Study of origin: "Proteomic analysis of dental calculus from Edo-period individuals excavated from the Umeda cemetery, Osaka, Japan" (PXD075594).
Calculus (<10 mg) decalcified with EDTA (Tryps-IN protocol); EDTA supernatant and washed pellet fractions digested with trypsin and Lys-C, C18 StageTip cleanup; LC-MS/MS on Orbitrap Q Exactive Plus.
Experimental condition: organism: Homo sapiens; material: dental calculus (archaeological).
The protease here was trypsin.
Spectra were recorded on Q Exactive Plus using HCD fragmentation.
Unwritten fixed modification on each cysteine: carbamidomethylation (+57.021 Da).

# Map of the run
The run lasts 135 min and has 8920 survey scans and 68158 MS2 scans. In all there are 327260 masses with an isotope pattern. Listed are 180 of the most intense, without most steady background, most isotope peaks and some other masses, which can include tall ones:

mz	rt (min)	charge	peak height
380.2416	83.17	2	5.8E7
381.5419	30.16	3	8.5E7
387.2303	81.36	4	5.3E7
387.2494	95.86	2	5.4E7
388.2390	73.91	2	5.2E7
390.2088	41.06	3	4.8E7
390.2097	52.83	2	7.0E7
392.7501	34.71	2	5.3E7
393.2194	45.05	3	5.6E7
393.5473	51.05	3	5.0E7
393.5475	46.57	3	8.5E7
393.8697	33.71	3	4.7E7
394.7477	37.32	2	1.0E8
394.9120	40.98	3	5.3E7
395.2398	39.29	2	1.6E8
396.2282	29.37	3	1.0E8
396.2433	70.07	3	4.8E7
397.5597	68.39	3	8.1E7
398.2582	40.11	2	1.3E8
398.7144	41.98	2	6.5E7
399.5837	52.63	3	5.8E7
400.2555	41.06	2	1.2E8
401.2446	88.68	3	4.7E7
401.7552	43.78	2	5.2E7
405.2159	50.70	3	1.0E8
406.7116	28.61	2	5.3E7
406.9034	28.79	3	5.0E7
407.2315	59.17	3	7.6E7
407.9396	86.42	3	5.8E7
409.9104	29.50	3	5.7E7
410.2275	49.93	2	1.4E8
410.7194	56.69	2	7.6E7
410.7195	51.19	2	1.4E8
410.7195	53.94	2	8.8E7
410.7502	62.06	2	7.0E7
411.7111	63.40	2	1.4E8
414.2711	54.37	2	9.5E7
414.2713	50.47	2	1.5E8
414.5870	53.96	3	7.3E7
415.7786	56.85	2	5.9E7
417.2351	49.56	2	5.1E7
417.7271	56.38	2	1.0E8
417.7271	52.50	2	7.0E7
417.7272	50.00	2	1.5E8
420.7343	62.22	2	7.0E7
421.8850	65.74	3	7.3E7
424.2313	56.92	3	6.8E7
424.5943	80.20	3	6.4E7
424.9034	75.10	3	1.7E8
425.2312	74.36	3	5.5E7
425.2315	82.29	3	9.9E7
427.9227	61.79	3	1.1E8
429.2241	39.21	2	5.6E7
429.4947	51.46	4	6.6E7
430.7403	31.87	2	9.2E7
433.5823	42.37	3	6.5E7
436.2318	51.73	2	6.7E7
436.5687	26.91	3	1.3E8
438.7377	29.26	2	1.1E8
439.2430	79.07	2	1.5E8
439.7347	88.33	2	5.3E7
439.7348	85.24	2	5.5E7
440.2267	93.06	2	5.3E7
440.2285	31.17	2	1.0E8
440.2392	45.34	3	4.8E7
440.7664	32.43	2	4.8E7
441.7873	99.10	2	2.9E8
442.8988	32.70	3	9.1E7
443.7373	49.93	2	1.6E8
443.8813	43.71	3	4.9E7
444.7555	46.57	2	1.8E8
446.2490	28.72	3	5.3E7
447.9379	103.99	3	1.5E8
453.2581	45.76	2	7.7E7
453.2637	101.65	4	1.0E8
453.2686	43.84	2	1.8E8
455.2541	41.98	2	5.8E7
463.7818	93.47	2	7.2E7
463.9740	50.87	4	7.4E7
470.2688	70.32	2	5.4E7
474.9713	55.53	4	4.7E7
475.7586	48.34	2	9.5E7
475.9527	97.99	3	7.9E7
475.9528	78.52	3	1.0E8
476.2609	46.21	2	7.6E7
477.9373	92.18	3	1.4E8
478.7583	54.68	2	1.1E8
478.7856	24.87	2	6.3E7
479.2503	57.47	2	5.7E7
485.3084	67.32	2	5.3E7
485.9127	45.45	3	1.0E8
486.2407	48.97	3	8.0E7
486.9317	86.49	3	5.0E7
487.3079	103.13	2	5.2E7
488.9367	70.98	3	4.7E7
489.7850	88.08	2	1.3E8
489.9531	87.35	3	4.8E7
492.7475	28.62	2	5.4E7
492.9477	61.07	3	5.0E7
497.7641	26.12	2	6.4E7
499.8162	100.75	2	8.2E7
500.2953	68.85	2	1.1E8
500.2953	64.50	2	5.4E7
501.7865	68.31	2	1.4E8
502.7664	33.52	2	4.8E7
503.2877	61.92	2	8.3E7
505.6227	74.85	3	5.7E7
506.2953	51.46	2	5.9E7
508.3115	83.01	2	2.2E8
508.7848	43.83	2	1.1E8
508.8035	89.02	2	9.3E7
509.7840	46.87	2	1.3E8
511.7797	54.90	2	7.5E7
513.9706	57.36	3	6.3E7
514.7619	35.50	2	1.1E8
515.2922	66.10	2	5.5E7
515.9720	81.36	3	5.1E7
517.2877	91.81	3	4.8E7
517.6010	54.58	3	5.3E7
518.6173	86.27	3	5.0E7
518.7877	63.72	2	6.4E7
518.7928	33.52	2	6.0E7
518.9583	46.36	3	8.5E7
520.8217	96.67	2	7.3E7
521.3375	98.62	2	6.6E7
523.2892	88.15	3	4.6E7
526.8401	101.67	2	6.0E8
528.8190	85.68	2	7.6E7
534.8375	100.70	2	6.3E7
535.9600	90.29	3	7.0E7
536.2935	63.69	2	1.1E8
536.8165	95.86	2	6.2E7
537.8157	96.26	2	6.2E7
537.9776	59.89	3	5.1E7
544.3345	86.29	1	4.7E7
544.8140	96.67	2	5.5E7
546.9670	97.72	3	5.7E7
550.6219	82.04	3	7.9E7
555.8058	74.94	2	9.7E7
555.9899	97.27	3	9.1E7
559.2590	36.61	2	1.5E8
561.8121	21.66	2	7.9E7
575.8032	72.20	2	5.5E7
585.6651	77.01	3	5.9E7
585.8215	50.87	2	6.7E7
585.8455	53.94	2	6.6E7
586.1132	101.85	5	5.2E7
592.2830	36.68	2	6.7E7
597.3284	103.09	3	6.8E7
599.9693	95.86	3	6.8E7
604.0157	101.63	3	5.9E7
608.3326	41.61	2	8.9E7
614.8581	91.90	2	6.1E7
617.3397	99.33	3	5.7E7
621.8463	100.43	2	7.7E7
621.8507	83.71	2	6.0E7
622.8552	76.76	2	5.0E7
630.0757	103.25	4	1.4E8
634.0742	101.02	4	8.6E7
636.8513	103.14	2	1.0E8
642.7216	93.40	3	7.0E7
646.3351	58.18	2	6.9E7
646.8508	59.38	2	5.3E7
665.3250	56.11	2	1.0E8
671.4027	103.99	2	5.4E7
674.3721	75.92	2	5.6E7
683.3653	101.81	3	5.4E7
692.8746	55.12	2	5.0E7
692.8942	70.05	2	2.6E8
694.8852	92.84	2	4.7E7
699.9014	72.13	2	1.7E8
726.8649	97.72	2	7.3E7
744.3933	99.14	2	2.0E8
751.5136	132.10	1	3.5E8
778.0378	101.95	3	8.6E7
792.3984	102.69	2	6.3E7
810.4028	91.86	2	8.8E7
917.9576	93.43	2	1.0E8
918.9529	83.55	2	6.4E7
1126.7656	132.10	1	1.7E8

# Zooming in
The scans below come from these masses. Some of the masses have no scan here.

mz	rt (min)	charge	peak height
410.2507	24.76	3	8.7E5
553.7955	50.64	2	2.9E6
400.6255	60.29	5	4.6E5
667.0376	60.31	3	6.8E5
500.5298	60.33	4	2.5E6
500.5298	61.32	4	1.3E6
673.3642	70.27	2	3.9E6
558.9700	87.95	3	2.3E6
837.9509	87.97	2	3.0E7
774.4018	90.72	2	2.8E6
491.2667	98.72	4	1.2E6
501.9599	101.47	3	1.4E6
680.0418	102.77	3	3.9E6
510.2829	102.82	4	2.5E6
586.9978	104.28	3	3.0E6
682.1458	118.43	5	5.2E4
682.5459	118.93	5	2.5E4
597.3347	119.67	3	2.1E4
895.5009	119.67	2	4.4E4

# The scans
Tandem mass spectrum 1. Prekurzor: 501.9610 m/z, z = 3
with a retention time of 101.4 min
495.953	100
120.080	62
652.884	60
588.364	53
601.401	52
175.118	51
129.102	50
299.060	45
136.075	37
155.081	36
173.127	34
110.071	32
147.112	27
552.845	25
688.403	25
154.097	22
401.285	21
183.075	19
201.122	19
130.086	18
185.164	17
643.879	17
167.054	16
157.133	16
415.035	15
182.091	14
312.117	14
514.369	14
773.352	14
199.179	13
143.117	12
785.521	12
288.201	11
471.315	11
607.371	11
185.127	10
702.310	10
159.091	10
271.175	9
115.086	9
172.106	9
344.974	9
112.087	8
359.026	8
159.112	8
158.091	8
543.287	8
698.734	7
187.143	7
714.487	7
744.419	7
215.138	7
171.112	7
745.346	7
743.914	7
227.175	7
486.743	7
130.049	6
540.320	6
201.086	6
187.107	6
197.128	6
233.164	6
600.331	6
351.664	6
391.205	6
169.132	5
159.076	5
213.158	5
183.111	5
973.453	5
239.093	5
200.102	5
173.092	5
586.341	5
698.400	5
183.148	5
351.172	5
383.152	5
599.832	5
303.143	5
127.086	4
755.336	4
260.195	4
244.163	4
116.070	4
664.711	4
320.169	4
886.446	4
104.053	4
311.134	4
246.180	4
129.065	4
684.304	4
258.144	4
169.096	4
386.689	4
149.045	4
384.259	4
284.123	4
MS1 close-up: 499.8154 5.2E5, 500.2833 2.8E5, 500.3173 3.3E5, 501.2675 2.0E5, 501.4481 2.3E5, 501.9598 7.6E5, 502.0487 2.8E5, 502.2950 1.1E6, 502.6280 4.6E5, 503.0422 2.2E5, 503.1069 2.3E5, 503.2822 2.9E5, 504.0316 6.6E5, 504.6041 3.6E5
Assignments: 175.118 (y_1), 288.201 (y_2), 401.285 (y_3), 514.369 (y_4), 601.401 (y_5), 714.487 (y_6), 785.521 (y_7), 471.315 (y_8²⁺), 552.845 (y_9²⁺), 588.364 (y_10²⁺), 652.884 (y_11²⁺), 688.403 (y_12²⁺), 200.102 (b_2), 158.091 (y_1-NH3), 271.175 (y_2-NH3), 384.259 (y_3-NH3), 643.879 (y_11-H2O²⁺), 182.091 (b_2-H2O), 183.075 (b_2-NH3), 311.134 (b_3-H2O), 312.117 (b_3-NH3), 383.152 (b_4-NH3), 351.172 (b_6-H2O²⁺), 351.664 (b_6-NH3²⁺), 773.352 (b_7-NH3), 386.689 (b_7-H2O²⁺), 886.446 (b_8-NH3), 486.743 (b_9-H2O²⁺), 543.287 (b_10-H2O²⁺), 599.832 (b_11-H2O²⁺), 172.106 (a_2), 495.953 (precursor-H2O³⁺), 157.133 (internal-AI-CO), 173.092 (internal-AE-CO), 173.127 (internal-IS-CO), 183.111 (internal-IS-H2O), 185.127 (internal-AI), 199.179 (internal-LL-CO), 201.086 (internal-AE), 201.122 (internal-IS), 227.175 (internal-LL), 320.169 (internal-YR), 391.205 (internal-AYR), 112.087 (imm(R-NH3)), 136.075 (imm(Y)), 600.331 (b_11-H2O²⁺ 13C)
Assignment: QAEAYRAISLLLR, 0.99

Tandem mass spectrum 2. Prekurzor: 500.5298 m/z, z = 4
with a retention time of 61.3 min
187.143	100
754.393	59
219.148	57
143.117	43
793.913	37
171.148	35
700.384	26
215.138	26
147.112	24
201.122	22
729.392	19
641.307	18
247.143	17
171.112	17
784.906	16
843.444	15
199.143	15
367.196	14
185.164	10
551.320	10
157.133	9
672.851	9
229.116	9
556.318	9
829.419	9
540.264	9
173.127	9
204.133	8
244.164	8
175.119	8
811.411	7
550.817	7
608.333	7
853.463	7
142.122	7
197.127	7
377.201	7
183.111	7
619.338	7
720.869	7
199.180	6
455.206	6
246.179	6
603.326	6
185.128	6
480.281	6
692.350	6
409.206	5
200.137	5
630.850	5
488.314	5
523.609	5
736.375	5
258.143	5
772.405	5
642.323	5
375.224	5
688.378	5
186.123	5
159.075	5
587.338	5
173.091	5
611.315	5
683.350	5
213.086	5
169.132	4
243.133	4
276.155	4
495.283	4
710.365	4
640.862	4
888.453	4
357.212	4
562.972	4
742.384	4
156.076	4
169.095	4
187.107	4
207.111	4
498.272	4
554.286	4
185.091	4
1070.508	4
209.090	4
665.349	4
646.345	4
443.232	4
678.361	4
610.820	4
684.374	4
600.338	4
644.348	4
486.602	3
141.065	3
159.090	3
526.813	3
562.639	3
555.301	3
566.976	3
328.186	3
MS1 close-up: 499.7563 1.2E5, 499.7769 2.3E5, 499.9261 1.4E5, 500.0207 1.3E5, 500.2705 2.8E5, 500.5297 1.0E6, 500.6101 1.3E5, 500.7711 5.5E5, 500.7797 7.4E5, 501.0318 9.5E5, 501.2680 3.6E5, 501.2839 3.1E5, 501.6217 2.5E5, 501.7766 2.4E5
Assignments: 147.112 (y_1), 204.133 (y_2), 367.196 (y_3), 480.281 (y_4), 551.320 (y_5), 688.378 (y_6), 550.817 (y_9²⁺), 608.333 (y_10²⁺), 672.851 (y_11²⁺), 729.392 (y_12²⁺), 486.602 (y_12³⁺), 793.913 (y_13²⁺), 843.444 (y_14²⁺), 562.639 (y_14³⁺), 215.138 (b_2), 186.123 (y_2-H2O), 187.107 (y_2-NH3), 784.906 (y_13-H2O²⁺), 197.127 (b_2-H2O), 187.143 (a_2), 328.186 (internal-VVE), 562.972 (y_14³⁺ 13C)
Assignment: TIVVELEDRKQHALYGK, 0.99

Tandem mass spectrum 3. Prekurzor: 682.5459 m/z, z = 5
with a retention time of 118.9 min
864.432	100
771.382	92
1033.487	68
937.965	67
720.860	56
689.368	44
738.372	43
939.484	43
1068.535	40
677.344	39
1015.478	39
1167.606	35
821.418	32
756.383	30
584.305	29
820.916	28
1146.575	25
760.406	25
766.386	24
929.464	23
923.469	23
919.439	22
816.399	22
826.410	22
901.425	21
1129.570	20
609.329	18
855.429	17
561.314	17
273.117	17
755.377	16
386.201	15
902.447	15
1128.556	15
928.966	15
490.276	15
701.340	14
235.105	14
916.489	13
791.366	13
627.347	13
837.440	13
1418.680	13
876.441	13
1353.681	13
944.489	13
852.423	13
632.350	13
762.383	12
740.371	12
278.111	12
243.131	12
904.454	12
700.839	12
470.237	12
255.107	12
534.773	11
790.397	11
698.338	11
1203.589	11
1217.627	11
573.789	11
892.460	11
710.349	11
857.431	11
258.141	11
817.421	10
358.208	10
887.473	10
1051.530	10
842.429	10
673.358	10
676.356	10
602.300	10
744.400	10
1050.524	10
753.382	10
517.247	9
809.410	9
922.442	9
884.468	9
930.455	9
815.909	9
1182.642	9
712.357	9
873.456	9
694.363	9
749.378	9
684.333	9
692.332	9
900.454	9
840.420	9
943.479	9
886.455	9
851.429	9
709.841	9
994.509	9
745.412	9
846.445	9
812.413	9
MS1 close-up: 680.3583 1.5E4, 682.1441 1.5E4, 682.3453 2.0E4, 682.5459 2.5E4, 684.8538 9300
Assignments: 470.237 (y_4), 755.377 (y_6), 826.410 (y_7), 1068.535 (y_9), 534.773 (y_9²⁺), 1167.606 (y_10), 584.305 (y_10²⁺), 1353.681 (y_11), 677.344 (y_11²⁺), 720.860 (y_12²⁺), 771.382 (y_13²⁺), 820.916 (y_14²⁺), 864.432 (y_15²⁺), 937.965 (y_16²⁺), 994.509 (y_17²⁺), 1051.530 (y_18²⁺), 243.131 (b_2), 627.347 (b_5), 756.383 (b_6), 919.439 (b_7), 1033.487 (b_8), 517.247 (b_8²⁺), 1146.575 (b_9), 573.789 (b_9²⁺), 1203.589 (b_10), 602.300 (b_10²⁺), 1418.680 (b_12), 709.841 (b_12²⁺), 766.386 (b_13²⁺), 258.141 (y_2-H2O), 1050.524 (y_9-H2O), 762.383 (y_13-H2O²⁺), 855.429 (y_15-H2O²⁺), 928.966 (y_16-H2O²⁺), 609.329 (b_5-H2O), 738.372 (b_6-H2O), 1015.478 (b_8-H2O), 1128.556 (b_9-H2O), 700.839 (b_12-H2O²⁺), 235.105 (internal-FS), 255.107 (internal-GTN-H2O), 273.117 (internal-GTN), 278.111 (internal-YN), 386.201 (internal-NIGT), 701.340 (b_12-H2O²⁺ 13C), 821.418 (y_14²⁺ 13C), 929.464 (y_16-H2O²⁺ 13C)
Assignment: EILRDEYNIGTNIFSVTSWVELAREGHEK selected as M+3, 0.99

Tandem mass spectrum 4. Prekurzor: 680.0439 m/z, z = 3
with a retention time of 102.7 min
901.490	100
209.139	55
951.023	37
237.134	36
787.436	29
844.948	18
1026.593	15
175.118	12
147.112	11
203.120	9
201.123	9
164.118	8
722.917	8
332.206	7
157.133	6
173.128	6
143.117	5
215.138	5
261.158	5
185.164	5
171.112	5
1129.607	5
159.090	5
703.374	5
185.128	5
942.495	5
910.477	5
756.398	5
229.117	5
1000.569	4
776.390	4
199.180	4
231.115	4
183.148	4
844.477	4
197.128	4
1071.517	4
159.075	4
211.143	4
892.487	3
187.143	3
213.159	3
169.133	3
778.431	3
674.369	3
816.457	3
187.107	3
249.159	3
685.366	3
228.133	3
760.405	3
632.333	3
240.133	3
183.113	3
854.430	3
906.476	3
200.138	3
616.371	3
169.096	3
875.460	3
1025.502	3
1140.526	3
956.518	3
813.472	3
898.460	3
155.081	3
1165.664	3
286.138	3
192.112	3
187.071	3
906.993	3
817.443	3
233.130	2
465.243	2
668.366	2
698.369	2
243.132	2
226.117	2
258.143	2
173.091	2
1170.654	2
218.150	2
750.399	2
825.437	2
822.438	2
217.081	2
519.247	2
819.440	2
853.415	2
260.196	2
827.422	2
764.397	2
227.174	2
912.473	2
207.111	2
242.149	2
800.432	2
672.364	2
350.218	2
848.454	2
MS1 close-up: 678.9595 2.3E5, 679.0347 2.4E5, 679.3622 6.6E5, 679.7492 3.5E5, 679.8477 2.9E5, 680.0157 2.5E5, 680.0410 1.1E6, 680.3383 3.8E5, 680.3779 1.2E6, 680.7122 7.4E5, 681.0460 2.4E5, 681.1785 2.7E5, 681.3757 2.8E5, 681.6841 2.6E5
Assignments: 175.118 (y_1), 519.247 (y_4), 632.333 (y_5), 703.374 (y_6), 816.457 (y_7), 1026.593 (y_9), 722.917 (y_12²⁺), 787.436 (y_13²⁺), 844.948 (y_14²⁺), 901.490 (y_15²⁺), 951.023 (y_16²⁺), 237.134 (b_2), 350.218 (b_3), 465.243 (b_4), 233.130 (b_4²⁺), 668.366 (b_11²⁺), 685.366 (y_6-H2O), 1165.664 (y_10-NH3), 778.431 (y_13-H2O²⁺), 892.487 (y_15-H2O²⁺), 332.206 (b_3-H2O), 209.139 (a_2), 674.369 (precursor-NH3³⁺), 157.133 (internal-IA-CO), 173.128 (internal-IS-CO), 183.113 (internal-IS-H2O), 183.148 (internal-PL-CO), 185.128 (internal-IA), 185.164 (internal-VL-CO), 199.180 (internal-LI-CO), 201.123 (internal-IS), 211.143 (internal-PL), 213.159 (internal-VL), 227.174 (internal-LI), 229.117 (internal-LD)
Assignment: HVLDEYVRPLIAISQER, 0.99

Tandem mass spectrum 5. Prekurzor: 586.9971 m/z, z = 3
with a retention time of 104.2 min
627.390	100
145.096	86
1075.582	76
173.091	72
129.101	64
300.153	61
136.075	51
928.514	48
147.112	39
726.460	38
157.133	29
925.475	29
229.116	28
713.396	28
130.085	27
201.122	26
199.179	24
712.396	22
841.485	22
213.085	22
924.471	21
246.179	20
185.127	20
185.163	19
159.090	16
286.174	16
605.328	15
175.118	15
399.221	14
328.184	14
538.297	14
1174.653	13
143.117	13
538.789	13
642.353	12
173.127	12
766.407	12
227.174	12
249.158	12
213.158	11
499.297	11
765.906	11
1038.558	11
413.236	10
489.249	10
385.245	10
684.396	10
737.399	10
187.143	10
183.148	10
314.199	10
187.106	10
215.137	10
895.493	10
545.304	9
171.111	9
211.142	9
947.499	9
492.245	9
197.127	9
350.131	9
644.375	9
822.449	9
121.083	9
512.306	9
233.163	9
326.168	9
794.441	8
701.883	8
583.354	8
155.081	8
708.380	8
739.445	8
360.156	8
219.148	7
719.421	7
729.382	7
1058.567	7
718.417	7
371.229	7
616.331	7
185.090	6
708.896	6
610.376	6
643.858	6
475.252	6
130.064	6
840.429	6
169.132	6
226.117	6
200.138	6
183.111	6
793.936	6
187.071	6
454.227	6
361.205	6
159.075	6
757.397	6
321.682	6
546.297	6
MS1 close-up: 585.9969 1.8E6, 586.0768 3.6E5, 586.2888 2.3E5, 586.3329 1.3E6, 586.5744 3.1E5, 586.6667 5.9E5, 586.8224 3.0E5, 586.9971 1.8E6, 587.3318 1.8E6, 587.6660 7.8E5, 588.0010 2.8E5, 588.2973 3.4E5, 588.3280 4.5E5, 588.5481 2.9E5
Assignments: 147.112 (y_1), 627.390 (y_6), 314.199 (y_6²⁺), 726.460 (y_7), 841.485 (y_8), 928.514 (y_9), 1075.582 (y_10), 538.297 (y_10²⁺), 1174.653 (y_11), 644.375 (y_12²⁺), 701.883 (y_13²⁺), 737.399 (y_14²⁺), 793.936 (y_15²⁺), 173.091 (b_2), 286.174 (b_3), 684.396 (b_7), 129.101 (y_1-H2O), 130.085 (y_1-NH3), 200.138 (y_2-H2O), 201.122 (y_2-NH3), 1058.567 (y_10-NH3), 155.081 (b_2-H2O), 454.227 (b_5-H2O), 145.096 (a_2), 300.153 (internal-LAD), 328.184 (internal-DLV), 350.131 (internal-FSD), 399.221 (internal-ADLV), 413.236 (internal-LADL), 475.252 (internal-DLVF), 794.441 (y_15²⁺ 13C)
Assignment: TALADLVFSDVPGRVAK, 0.99

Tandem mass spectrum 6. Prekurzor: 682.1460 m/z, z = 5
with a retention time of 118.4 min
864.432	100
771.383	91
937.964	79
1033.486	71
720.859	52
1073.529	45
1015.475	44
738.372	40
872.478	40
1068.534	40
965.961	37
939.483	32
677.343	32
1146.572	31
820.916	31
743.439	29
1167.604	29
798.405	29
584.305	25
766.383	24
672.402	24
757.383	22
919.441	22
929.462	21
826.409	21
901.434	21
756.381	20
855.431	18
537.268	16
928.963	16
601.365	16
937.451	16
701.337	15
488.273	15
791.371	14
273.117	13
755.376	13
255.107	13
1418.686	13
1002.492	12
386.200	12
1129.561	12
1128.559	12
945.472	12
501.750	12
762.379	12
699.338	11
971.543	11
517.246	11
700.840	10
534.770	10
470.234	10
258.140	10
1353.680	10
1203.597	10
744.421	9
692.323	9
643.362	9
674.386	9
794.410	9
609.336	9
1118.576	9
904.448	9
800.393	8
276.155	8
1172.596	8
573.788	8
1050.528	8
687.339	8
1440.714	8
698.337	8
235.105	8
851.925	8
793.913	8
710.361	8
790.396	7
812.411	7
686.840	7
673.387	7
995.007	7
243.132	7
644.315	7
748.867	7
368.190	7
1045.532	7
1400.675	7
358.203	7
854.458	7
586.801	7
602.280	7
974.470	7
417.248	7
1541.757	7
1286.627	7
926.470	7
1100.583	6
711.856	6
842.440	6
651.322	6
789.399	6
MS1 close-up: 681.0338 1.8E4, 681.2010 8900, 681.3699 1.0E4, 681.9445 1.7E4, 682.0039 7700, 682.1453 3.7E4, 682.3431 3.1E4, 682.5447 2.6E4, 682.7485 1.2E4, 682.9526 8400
Assignments: 276.155 (y_2), 470.234 (y_4), 755.376 (y_6), 826.409 (y_7), 1068.534 (y_9), 534.770 (y_9²⁺), 1167.604 (y_10), 584.305 (y_10²⁺), 1353.680 (y_11), 677.343 (y_11²⁺), 1440.714 (y_12), 720.859 (y_12²⁺), 1541.757 (y_13), 771.383 (y_13²⁺), 820.916 (y_14²⁺), 864.432 (y_15²⁺), 937.964 (y_16²⁺), 243.132 (b_2), 756.381 (b_6), 919.441 (b_7), 1033.486 (b_8), 517.246 (b_8²⁺), 1146.572 (b_9), 573.788 (b_9²⁺), 1203.597 (b_10), 1418.686 (b_12), 766.383 (b_13²⁺), 258.140 (y_2-H2O), 1050.528 (y_9-H2O), 711.856 (y_12-H2O²⁺), 762.379 (y_13-H2O²⁺), 855.431 (y_15-H2O²⁺), 928.963 (y_16-H2O²⁺), 609.336 (b_5-H2O), 738.372 (b_6-H2O), 901.434 (b_7-H2O), 1015.475 (b_8-H2O), 1128.559 (b_9-H2O), 1286.627 (b_11-H2O), 644.315 (b_11-NH3²⁺), 1400.675 (b_12-H2O), 700.840 (b_12-H2O²⁺), 757.383 (b_13-H2O²⁺), 1118.576 (a_9), 235.105 (internal-FS), 255.107 (internal-GTN-H2O), 273.117 (internal-GTN), 386.200 (internal-NIGT), 701.337 (b_12-H2O²⁺ 13C), 929.462 (y_16-H2O²⁺ 13C), 1129.561 (b_9-H2O 13C)
Assignment: EILRDEYNIGTNIFSVTSWVELAREGHEK selected as M+1, 0.99

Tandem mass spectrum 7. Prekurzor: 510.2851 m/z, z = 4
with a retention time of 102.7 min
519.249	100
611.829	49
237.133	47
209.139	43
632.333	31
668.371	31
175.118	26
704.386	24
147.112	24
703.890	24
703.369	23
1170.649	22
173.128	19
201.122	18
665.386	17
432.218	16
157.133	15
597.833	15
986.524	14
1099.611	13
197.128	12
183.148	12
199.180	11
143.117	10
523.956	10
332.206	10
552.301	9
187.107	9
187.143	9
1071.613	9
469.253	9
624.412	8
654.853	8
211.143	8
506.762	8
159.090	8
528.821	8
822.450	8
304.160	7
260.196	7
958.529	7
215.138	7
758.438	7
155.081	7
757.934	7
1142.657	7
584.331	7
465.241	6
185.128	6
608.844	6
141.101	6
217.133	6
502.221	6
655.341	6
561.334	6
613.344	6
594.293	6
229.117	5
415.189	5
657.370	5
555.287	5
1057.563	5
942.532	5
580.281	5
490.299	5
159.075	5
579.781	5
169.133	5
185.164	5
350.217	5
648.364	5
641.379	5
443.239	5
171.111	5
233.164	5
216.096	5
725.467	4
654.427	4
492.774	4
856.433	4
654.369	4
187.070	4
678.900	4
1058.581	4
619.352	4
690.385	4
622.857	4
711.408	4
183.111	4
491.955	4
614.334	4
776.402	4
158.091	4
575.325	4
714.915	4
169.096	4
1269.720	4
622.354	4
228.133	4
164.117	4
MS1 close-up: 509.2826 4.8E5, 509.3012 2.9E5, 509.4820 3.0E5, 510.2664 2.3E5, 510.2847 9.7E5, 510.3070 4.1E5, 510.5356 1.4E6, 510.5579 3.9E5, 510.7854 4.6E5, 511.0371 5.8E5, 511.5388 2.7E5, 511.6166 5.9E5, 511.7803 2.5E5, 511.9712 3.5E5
Same neutral mass as scan 4, at another charge and at about the same time. Recurring here: scan 4's b_2, b_3, b_4, b_11²⁺, y_1, y_4, y_5 and y_6.
Assignments: 175.118 (y_1), 304.160 (y_2), 432.218 (y_3), 519.249 (y_4), 632.333 (y_5), 703.369 (y_6), 641.379 (y_11²⁺), 237.133 (b_2), 350.217 (b_3), 465.241 (b_4), 506.762 (b_8²⁺), 555.287 (b_9²⁺), 611.829 (b_10²⁺), 668.371 (b_11²⁺), 703.890 (b_12²⁺), 158.091 (y_1-NH3), 415.189 (y_3-NH3), 502.221 (y_4-NH3), 332.206 (b_3-H2O), 209.139 (a_2), 157.133 (internal-IA-CO), 173.128 (internal-IS-CO), 183.111 (internal-IS-H2O), 183.148 (internal-PL-CO), 185.128 (internal-IA), 201.122 (internal-IS), 211.143 (internal-PL), 216.096 (internal-SQ), 229.117 (internal-LD), 704.386 (b_12²⁺ 13C)
Assignment: HVLDEYVRPLIAISQER, 0.90

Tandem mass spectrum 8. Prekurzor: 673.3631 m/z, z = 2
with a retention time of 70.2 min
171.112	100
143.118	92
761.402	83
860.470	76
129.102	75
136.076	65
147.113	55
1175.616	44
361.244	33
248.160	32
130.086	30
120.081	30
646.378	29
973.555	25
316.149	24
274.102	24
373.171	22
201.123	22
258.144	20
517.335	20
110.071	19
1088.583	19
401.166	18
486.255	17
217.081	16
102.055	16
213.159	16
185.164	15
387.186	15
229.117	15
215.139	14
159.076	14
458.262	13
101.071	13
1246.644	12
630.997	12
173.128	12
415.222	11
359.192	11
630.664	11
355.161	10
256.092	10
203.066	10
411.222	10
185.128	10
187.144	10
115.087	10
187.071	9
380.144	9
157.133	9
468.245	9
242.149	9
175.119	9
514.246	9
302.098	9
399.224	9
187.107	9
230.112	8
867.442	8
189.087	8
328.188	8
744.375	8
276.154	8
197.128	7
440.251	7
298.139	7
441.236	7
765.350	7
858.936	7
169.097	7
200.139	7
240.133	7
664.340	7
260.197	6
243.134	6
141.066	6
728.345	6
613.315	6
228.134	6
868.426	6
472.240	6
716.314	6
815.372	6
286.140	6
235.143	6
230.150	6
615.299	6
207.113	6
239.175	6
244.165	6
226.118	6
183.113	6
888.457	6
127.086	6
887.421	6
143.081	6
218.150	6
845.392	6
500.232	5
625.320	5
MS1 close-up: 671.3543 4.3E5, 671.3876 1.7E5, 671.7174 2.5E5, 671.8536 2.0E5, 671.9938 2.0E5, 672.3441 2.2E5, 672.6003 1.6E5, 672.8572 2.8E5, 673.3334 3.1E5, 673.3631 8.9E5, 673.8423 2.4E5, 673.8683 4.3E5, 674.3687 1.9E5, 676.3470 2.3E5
Assignments: 147.113 (y_1), 248.160 (y_2), 361.244 (y_3), 517.335 (y_5), 646.378 (y_6), 761.402 (y_7), 860.470 (y_8), 973.555 (y_9), 1088.583 (y_10), 1175.616 (y_11), 1246.644 (y_12), 171.112 (b_2), 258.144 (b_3), 373.171 (b_4), 486.255 (b_5), 129.102 (y_1-H2O), 130.086 (y_1-NH3), 744.375 (y_7-NH3), 240.133 (b_3-H2O), 355.161 (b_4-H2O), 468.245 (b_5-H2O), 143.118 (a_2), 230.150 (a_3), 458.262 (a_5), 141.066 (internal-AS-H2O), 159.076 (internal-AS), 185.164 (internal-LV-CO), 187.071 (internal-EG), 187.144 (internal-IT-CO), 197.128 (internal-IT-H2O), 201.123 (internal-DL-CO), 203.066 (internal-SD), 213.159 (internal-LV), 215.139 (internal-IT), 229.117 (internal-DL), 256.092 (internal-ASD-H2O), 274.102 (internal-ASD), 286.140 (internal-EGV), 298.139 (internal-SDL-H2O), 302.098 (internal-DEG), 316.149 (internal-SDL), 328.188 (internal-DLV), 387.186 (internal-ASDL), 399.224 (internal-EGVI), 401.166 (internal-VDEG), 102.055 (imm(E))
Assignment: VASDLVDEGVITK, 0.99

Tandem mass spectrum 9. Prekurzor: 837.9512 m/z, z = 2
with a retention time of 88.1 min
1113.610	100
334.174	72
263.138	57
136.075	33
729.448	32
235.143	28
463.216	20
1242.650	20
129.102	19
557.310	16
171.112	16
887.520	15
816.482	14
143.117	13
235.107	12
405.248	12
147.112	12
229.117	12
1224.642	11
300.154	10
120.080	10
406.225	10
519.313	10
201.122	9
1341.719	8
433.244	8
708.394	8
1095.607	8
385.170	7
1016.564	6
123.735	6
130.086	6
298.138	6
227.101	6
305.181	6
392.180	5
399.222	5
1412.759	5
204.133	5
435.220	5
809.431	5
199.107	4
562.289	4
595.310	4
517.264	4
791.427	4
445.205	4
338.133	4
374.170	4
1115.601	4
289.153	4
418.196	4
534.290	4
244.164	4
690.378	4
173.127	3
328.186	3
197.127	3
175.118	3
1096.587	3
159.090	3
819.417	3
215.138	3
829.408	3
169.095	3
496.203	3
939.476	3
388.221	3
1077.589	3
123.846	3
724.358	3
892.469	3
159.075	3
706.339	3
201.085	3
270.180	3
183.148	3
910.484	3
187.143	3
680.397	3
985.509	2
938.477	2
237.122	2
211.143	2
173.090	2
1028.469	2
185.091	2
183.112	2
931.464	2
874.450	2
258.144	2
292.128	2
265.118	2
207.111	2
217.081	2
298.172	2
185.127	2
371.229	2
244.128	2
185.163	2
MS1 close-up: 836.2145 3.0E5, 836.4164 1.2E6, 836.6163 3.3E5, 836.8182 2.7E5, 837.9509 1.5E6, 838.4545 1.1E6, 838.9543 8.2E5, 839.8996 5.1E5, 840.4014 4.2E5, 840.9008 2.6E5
Assignments: 147.112 (y_1), 204.133 (y_2), 305.181 (y_3), 406.225 (y_4), 519.313 (y_5), 729.448 (y_7), 816.482 (y_8), 887.520 (y_9), 1016.564 (y_10), 1113.610 (y_11), 557.310 (y_11²⁺), 1242.650 (y_12), 1341.719 (y_13), 1412.759 (y_14), 263.138 (b_2), 334.174 (b_3), 433.244 (b_4), 562.289 (b_5), 129.102 (y_1-H2O), 130.086 (y_1-NH3), 388.221 (y_4-H2O), 1095.607 (y_11-H2O), 1096.587 (y_11-NH3), 1224.642 (y_12-H2O), 235.143 (a_2), 405.248 (a_4), 534.290 (a_5), 143.117 (internal-AV-CO), 159.075 (internal-AS), 171.112 (internal-AV), 173.090 (internal-EA-CO), 183.148 (internal-PL-CO), 185.091 (internal-SP), 187.143 (internal-LT-CO), 197.127 (internal-LT-H2O), 199.107 (internal-EP-CO), 201.085 (internal-EA), 201.122 (internal-VE-CO), 207.111 (internal-YA-CO), 211.143 (internal-PL), 215.138 (internal-LT), 227.101 (internal-EP), 229.117 (internal-VE), 235.107 (internal-YA), 298.138 (internal-PEA), 298.172 (internal-SPL), 300.154 (internal-AVE), 385.170 (internal-PEAS), 463.216 (internal-YAVE), 595.310 (internal-PEASPL), 136.075 (imm(Y))
Assignment: VYAVEPEASPLLTTGK, 0.99

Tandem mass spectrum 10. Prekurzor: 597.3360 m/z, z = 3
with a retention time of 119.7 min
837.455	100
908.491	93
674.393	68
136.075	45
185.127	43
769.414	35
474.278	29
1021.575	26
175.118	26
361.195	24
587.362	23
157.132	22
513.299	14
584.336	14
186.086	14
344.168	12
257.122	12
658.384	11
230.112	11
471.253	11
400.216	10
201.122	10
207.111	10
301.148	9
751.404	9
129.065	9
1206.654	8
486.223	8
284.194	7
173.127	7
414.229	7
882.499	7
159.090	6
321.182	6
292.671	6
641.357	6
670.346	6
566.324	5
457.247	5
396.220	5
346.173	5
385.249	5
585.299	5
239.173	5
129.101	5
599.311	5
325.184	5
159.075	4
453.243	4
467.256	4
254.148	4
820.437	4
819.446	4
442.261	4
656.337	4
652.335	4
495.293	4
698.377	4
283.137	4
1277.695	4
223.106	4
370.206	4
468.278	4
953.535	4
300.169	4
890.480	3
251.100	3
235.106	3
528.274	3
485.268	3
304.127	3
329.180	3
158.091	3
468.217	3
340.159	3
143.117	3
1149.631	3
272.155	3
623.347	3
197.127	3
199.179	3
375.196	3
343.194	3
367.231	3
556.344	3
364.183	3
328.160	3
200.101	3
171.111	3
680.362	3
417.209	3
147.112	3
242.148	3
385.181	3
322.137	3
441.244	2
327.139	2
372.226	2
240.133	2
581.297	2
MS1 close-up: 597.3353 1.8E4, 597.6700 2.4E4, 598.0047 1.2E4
Assignments: 175.118 (y_1), 361.195 (y_2), 474.278 (y_3), 587.362 (y_4), 674.393 (y_5), 837.455 (y_6), 908.491 (y_7), 1021.575 (y_8), 1149.631 (y_9), 1206.654 (y_10), 1277.695 (y_11), 185.127 (b_2), 284.194 (b_3), 442.261 (b_5), 513.299 (b_6), 584.336 (b_7), 641.357 (b_8), 769.414 (b_9), 882.499 (b_10), 953.535 (b_11), 158.091 (y_1-NH3), 344.168 (y_2-NH3), 457.247 (y_3-NH3), 819.446 (y_6-H2O), 890.480 (y_7-H2O), 367.231 (b_4-H2O), 495.293 (b_6-H2O), 566.324 (b_7-H2O), 623.347 (b_8-H2O), 751.404 (b_9-H2O), 157.132 (a_2), 556.344 (a_7), 129.065 (internal-GA), 143.117 (internal-AV-CO), 159.075 (internal-TG), 171.111 (internal-AV), 173.127 (internal-VT-CO), 186.086 (internal-GQ), 200.101 (internal-GAA), 201.122 (internal-VT), 207.111 (internal-AY-CO), 223.106 (internal-YS-CO), 230.112 (internal-TGA), 235.106 (internal-AY), 242.148 (internal-QI), 251.100 (internal-YS), 257.122 (internal-AGQ), 300.169 (internal-LW), 301.148 (internal-TGAA), 304.127 (internal-AYS-H2O), 322.137 (internal-AYS), 328.160 (internal-AAGQ), 329.180 (internal-AVTG), 346.173 (internal-YSL-H2O), 364.183 (internal-YSL), 370.206 (internal-AGQI), 136.075 (imm(Y)), 159.090 (imm(W))
Assignment: IAVTGAAGQIAYSLLWR, 0.99

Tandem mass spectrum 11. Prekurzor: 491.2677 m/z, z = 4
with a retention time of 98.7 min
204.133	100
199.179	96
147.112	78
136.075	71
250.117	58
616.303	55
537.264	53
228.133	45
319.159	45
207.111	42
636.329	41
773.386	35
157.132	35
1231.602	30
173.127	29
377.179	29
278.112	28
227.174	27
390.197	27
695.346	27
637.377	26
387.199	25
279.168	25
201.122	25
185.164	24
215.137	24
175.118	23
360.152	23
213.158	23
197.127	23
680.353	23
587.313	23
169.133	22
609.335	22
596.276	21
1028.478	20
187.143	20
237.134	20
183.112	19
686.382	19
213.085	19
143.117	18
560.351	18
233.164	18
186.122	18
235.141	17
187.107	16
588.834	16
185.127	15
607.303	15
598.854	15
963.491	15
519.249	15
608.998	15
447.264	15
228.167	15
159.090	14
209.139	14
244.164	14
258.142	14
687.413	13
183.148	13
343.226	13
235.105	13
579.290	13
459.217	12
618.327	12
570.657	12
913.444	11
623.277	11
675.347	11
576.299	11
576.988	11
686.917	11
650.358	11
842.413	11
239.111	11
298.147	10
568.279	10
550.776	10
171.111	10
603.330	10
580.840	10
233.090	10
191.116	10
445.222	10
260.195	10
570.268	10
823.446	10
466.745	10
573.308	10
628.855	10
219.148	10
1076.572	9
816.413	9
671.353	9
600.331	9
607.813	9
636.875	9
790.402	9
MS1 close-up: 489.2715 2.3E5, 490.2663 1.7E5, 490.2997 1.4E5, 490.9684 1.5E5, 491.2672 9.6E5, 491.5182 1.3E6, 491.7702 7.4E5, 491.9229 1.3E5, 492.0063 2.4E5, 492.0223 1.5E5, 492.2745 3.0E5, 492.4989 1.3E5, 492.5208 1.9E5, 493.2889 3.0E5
Assignments: 147.112 (y_1), 204.133 (y_2), 319.159 (y_3), 390.197 (y_4), 537.264 (y_5), 636.329 (y_6), 773.386 (y_7), 387.199 (y_7²⁺), 1231.602 (y_11), 616.303 (y_11²⁺), 680.353 (y_12²⁺), 579.290 (y_15³⁺), 227.174 (b_2), 186.122 (y_2-H2O), 187.107 (y_2-NH3), 519.249 (y_5-H2O), 618.327 (y_6-H2O), 607.303 (y_11-H2O²⁺), 671.353 (y_12-H2O²⁺), 199.179 (a_2), 360.152 (internal-PDF), 377.179 (internal-NYV), 459.217 (internal-PDFV), 596.276 (internal-PDFVH), 695.346 (internal-PDFVHV), 136.075 (imm(Y))
Assignment: ILNYVKPDFVHVFADGK, 0.99

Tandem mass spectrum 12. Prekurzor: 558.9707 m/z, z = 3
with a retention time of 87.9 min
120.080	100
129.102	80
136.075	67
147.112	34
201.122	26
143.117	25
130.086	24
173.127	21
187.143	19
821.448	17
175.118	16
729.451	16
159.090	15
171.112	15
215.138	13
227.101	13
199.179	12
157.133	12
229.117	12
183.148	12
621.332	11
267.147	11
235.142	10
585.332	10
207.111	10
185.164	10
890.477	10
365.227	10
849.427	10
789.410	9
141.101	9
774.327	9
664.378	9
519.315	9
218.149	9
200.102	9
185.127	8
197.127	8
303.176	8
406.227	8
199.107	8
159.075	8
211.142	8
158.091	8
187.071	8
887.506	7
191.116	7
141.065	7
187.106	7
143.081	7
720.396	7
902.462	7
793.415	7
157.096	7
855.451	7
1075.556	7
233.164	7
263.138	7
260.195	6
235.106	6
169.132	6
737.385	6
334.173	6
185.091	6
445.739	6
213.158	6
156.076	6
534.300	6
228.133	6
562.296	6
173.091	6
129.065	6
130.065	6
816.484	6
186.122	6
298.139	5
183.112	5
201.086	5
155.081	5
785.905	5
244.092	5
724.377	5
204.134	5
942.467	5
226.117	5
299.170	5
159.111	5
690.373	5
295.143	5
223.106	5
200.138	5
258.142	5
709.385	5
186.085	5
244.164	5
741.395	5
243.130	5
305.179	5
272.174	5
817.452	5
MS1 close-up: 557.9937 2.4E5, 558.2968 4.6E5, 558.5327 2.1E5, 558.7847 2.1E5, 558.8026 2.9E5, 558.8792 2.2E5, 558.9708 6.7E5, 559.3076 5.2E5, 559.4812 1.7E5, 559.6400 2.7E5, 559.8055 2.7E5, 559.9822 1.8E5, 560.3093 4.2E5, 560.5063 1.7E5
The same neutral mass as scan 9, in a different charge state and at about the same time. Shared peaks include scan 9's y_1, y_2, y_3, y_4, y_5, y_7, y_8 and y_9.
Assignments: 147.112 (y_1), 204.134 (y_2), 305.179 (y_3), 406.227 (y_4), 519.315 (y_5), 729.451 (y_7), 365.227 (y_7²⁺), 816.484 (y_8), 887.506 (y_9), 263.138 (b_2), 334.173 (b_3), 562.296 (b_5), 129.102 (y_1-H2O), 130.086 (y_1-NH3), 186.122 (y_2-H2O), 187.106 (y_2-NH3), 235.142 (a_2), 298.139 (internal-PEA), 136.075 (imm(Y))
Assignment: VYAVEPEASPLLTTGK, 0.99

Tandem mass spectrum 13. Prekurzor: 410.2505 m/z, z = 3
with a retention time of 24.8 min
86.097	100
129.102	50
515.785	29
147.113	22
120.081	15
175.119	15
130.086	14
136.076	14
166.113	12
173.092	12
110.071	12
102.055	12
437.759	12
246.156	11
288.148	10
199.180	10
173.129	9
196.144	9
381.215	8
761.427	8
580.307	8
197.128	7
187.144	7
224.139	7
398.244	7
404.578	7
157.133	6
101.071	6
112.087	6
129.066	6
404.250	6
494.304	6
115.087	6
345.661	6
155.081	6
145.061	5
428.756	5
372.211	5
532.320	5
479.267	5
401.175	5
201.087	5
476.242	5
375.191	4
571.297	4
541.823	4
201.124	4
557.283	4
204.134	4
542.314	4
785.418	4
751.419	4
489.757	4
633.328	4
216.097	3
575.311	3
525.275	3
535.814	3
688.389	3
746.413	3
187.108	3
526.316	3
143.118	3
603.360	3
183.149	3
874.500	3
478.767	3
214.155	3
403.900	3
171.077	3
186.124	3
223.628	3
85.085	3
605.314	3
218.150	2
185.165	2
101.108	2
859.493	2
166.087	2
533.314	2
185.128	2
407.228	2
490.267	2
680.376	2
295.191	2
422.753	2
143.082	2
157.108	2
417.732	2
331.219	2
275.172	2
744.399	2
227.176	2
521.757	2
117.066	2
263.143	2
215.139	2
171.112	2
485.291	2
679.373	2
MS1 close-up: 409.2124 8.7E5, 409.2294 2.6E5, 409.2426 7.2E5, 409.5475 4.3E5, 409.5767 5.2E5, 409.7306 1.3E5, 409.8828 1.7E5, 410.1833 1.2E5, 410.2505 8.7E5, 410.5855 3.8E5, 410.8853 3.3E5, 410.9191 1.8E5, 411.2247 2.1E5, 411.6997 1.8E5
Assignments: 147.113 (y_1), 204.134 (y_2), 295.191 (y_5²⁺), 761.427 (y_7), 381.215 (y_7²⁺), 874.500 (y_8), 437.759 (y_8²⁺), 494.304 (y_9²⁺), 541.823 (b_10²⁺), 129.102 (y_1-H2O), 130.086 (y_1-NH3), 186.124 (y_2-H2O), 187.108 (y_2-NH3), 744.399 (y_7-NH3), 372.211 (y_7-H2O²⁺), 428.756 (y_8-H2O²⁺), 485.291 (y_9-H2O²⁺), 224.139 (b_2-H2O), 533.314 (b_10-NH3²⁺), 101.071 (a_1), 214.155 (a_2), 404.250 (precursor-H2O³⁺), 404.578 (precursor-NH3³⁺), 86.097 (imm(L/I)), 101.108 (imm(K)), 112.087 (imm(R-NH3))
Assignment: QLIIGDRKTGK, 0.85; else anything else, 0.15

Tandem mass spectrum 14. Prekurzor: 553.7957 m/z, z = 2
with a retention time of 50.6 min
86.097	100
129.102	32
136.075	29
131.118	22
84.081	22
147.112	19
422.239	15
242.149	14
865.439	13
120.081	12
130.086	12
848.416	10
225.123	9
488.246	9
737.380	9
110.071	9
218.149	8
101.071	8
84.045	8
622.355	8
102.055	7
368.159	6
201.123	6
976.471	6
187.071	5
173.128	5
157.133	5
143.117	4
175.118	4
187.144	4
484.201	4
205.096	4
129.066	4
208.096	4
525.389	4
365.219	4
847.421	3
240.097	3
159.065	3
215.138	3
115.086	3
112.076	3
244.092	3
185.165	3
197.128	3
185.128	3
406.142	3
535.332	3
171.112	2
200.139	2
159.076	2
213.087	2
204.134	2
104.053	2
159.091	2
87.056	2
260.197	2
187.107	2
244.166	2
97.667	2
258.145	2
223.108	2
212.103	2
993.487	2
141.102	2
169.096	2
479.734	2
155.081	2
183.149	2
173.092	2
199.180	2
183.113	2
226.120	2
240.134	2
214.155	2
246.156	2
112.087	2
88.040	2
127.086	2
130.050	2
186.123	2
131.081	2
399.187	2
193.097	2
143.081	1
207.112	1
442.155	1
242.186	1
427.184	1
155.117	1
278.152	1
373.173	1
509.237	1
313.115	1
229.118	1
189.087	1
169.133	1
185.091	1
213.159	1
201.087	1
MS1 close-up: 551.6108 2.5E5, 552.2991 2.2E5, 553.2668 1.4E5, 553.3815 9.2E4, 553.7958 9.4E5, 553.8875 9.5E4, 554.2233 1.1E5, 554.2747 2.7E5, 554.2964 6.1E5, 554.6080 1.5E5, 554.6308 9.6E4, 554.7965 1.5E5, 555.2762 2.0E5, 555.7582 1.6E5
Assignments: 147.112 (y_1), 218.149 (y_2), 365.219 (y_3), 422.239 (y_4), 622.355 (y_6), 737.380 (y_7), 865.439 (y_8), 242.149 (b_2), 129.102 (y_1-H2O), 130.086 (y_1-NH3), 200.139 (y_2-H2O), 201.123 (y_2-NH3), 847.421 (y_8-H2O), 848.416 (y_8-NH3), 976.471 (y_9-NH3), 488.246 (y_9-H2O²⁺), 225.123 (b_2-NH3), 214.155 (a_2), 143.117 (internal-IG-CO), 171.112 (internal-IG), 205.096 (internal-GF), 240.134 (internal-SIG-H2O), 244.092 (internal-QD), 258.145 (internal-SIG), 373.173 (internal-DSIG), 84.045 (imm(Q-NH3)), 84.081 (imm(K-NH3)), 86.097 (imm(L/I)), 88.040 (imm(D)), 101.071 (imm(Q)), 120.081 (imm(F))
Assignment: LQQDSIGFAK, 0.99

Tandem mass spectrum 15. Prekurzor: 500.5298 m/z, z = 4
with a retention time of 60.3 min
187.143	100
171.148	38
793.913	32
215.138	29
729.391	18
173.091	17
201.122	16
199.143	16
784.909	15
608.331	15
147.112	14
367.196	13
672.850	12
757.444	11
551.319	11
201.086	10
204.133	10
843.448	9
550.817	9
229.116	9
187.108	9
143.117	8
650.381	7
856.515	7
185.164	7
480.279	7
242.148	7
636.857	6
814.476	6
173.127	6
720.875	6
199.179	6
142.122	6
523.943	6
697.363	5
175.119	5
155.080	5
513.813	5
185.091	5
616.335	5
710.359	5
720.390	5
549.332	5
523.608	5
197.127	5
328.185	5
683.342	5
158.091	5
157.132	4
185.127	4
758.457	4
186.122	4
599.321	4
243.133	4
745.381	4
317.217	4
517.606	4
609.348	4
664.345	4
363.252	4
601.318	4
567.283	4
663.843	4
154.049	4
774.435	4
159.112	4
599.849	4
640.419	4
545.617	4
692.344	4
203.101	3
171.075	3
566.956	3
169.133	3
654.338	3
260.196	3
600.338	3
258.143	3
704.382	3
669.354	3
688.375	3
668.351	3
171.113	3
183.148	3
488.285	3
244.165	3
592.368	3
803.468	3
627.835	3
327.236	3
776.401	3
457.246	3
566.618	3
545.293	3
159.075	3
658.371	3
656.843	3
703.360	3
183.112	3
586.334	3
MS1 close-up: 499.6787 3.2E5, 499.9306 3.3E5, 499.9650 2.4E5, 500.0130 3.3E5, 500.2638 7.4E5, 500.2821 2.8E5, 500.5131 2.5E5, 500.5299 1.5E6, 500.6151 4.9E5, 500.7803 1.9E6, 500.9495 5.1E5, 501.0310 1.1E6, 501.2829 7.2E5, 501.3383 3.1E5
The same precursor as scan 2. Recurring here: scan 2's y_5, y_6, y_9²⁺, y_10²⁺, y_11²⁺, y_12²⁺, y_13²⁺ and y_14²⁺.
Assignments: 147.112 (y_1), 204.133 (y_2), 367.196 (y_3), 480.279 (y_4), 551.319 (y_5), 688.375 (y_6), 550.817 (y_9²⁺), 608.331 (y_10²⁺), 672.850 (y_11²⁺), 729.391 (y_12²⁺), 793.913 (y_13²⁺), 843.448 (y_14²⁺), 215.138 (b_2), 599.321 (b_15³⁺), 186.122 (y_2-H2O), 187.108 (y_2-NH3), 663.843 (y_11-H2O²⁺), 720.390 (y_12-H2O²⁺), 720.875 (y_12-NH3²⁺), 784.909 (y_13-H2O²⁺), 197.127 (b_2-H2O), 187.143 (a_2), 157.132 (internal-AL-CO), 171.148 (internal-VV-CO), 185.127 (internal-AL), 199.143 (internal-VV), 201.122 (internal-VE-CO), 229.116 (internal-VE), 243.133 (internal-EL), 328.185 (internal-VVE), 664.345 (y_11-H2O²⁺ 13C)
Assignment: TIVVELEDRKQHALYGK, 0.99

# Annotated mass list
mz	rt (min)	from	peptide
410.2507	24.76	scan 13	QLIIGDRKTGK
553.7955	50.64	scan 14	LQQDSIGFAK
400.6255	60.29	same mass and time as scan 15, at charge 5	TIVVELEDRKQHALYGK
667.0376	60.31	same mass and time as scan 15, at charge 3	TIVVELEDRKQHALYGK
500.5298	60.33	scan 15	TIVVELEDRKQHALYGK
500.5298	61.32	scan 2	TIVVELEDRKQHALYGK
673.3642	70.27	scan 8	VASDLVDEGVITK
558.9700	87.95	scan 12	VYAVEPEASPLLTTGK
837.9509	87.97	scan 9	VYAVEPEASPLLTTGK
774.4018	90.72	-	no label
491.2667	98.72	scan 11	ILNYVKPDFVHVFADGK
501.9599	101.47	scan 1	QAEAYRAISLLLR
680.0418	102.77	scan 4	HVLDEYVRPLIAISQER
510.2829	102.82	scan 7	HVLDEYVRPLIAISQER
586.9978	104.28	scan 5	TALADLVFSDVPGRVAK
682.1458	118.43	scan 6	EILRDEYNIGTNIFSVTSWVELAREGHEK selected as M+1
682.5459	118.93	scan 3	EILRDEYNIGTNIFSVTSWVELAREGHEK selected as M+3
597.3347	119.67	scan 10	IAVTGAAGQIAYSLLWR
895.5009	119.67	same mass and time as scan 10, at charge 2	IAVTGAAGQIAYSLLWR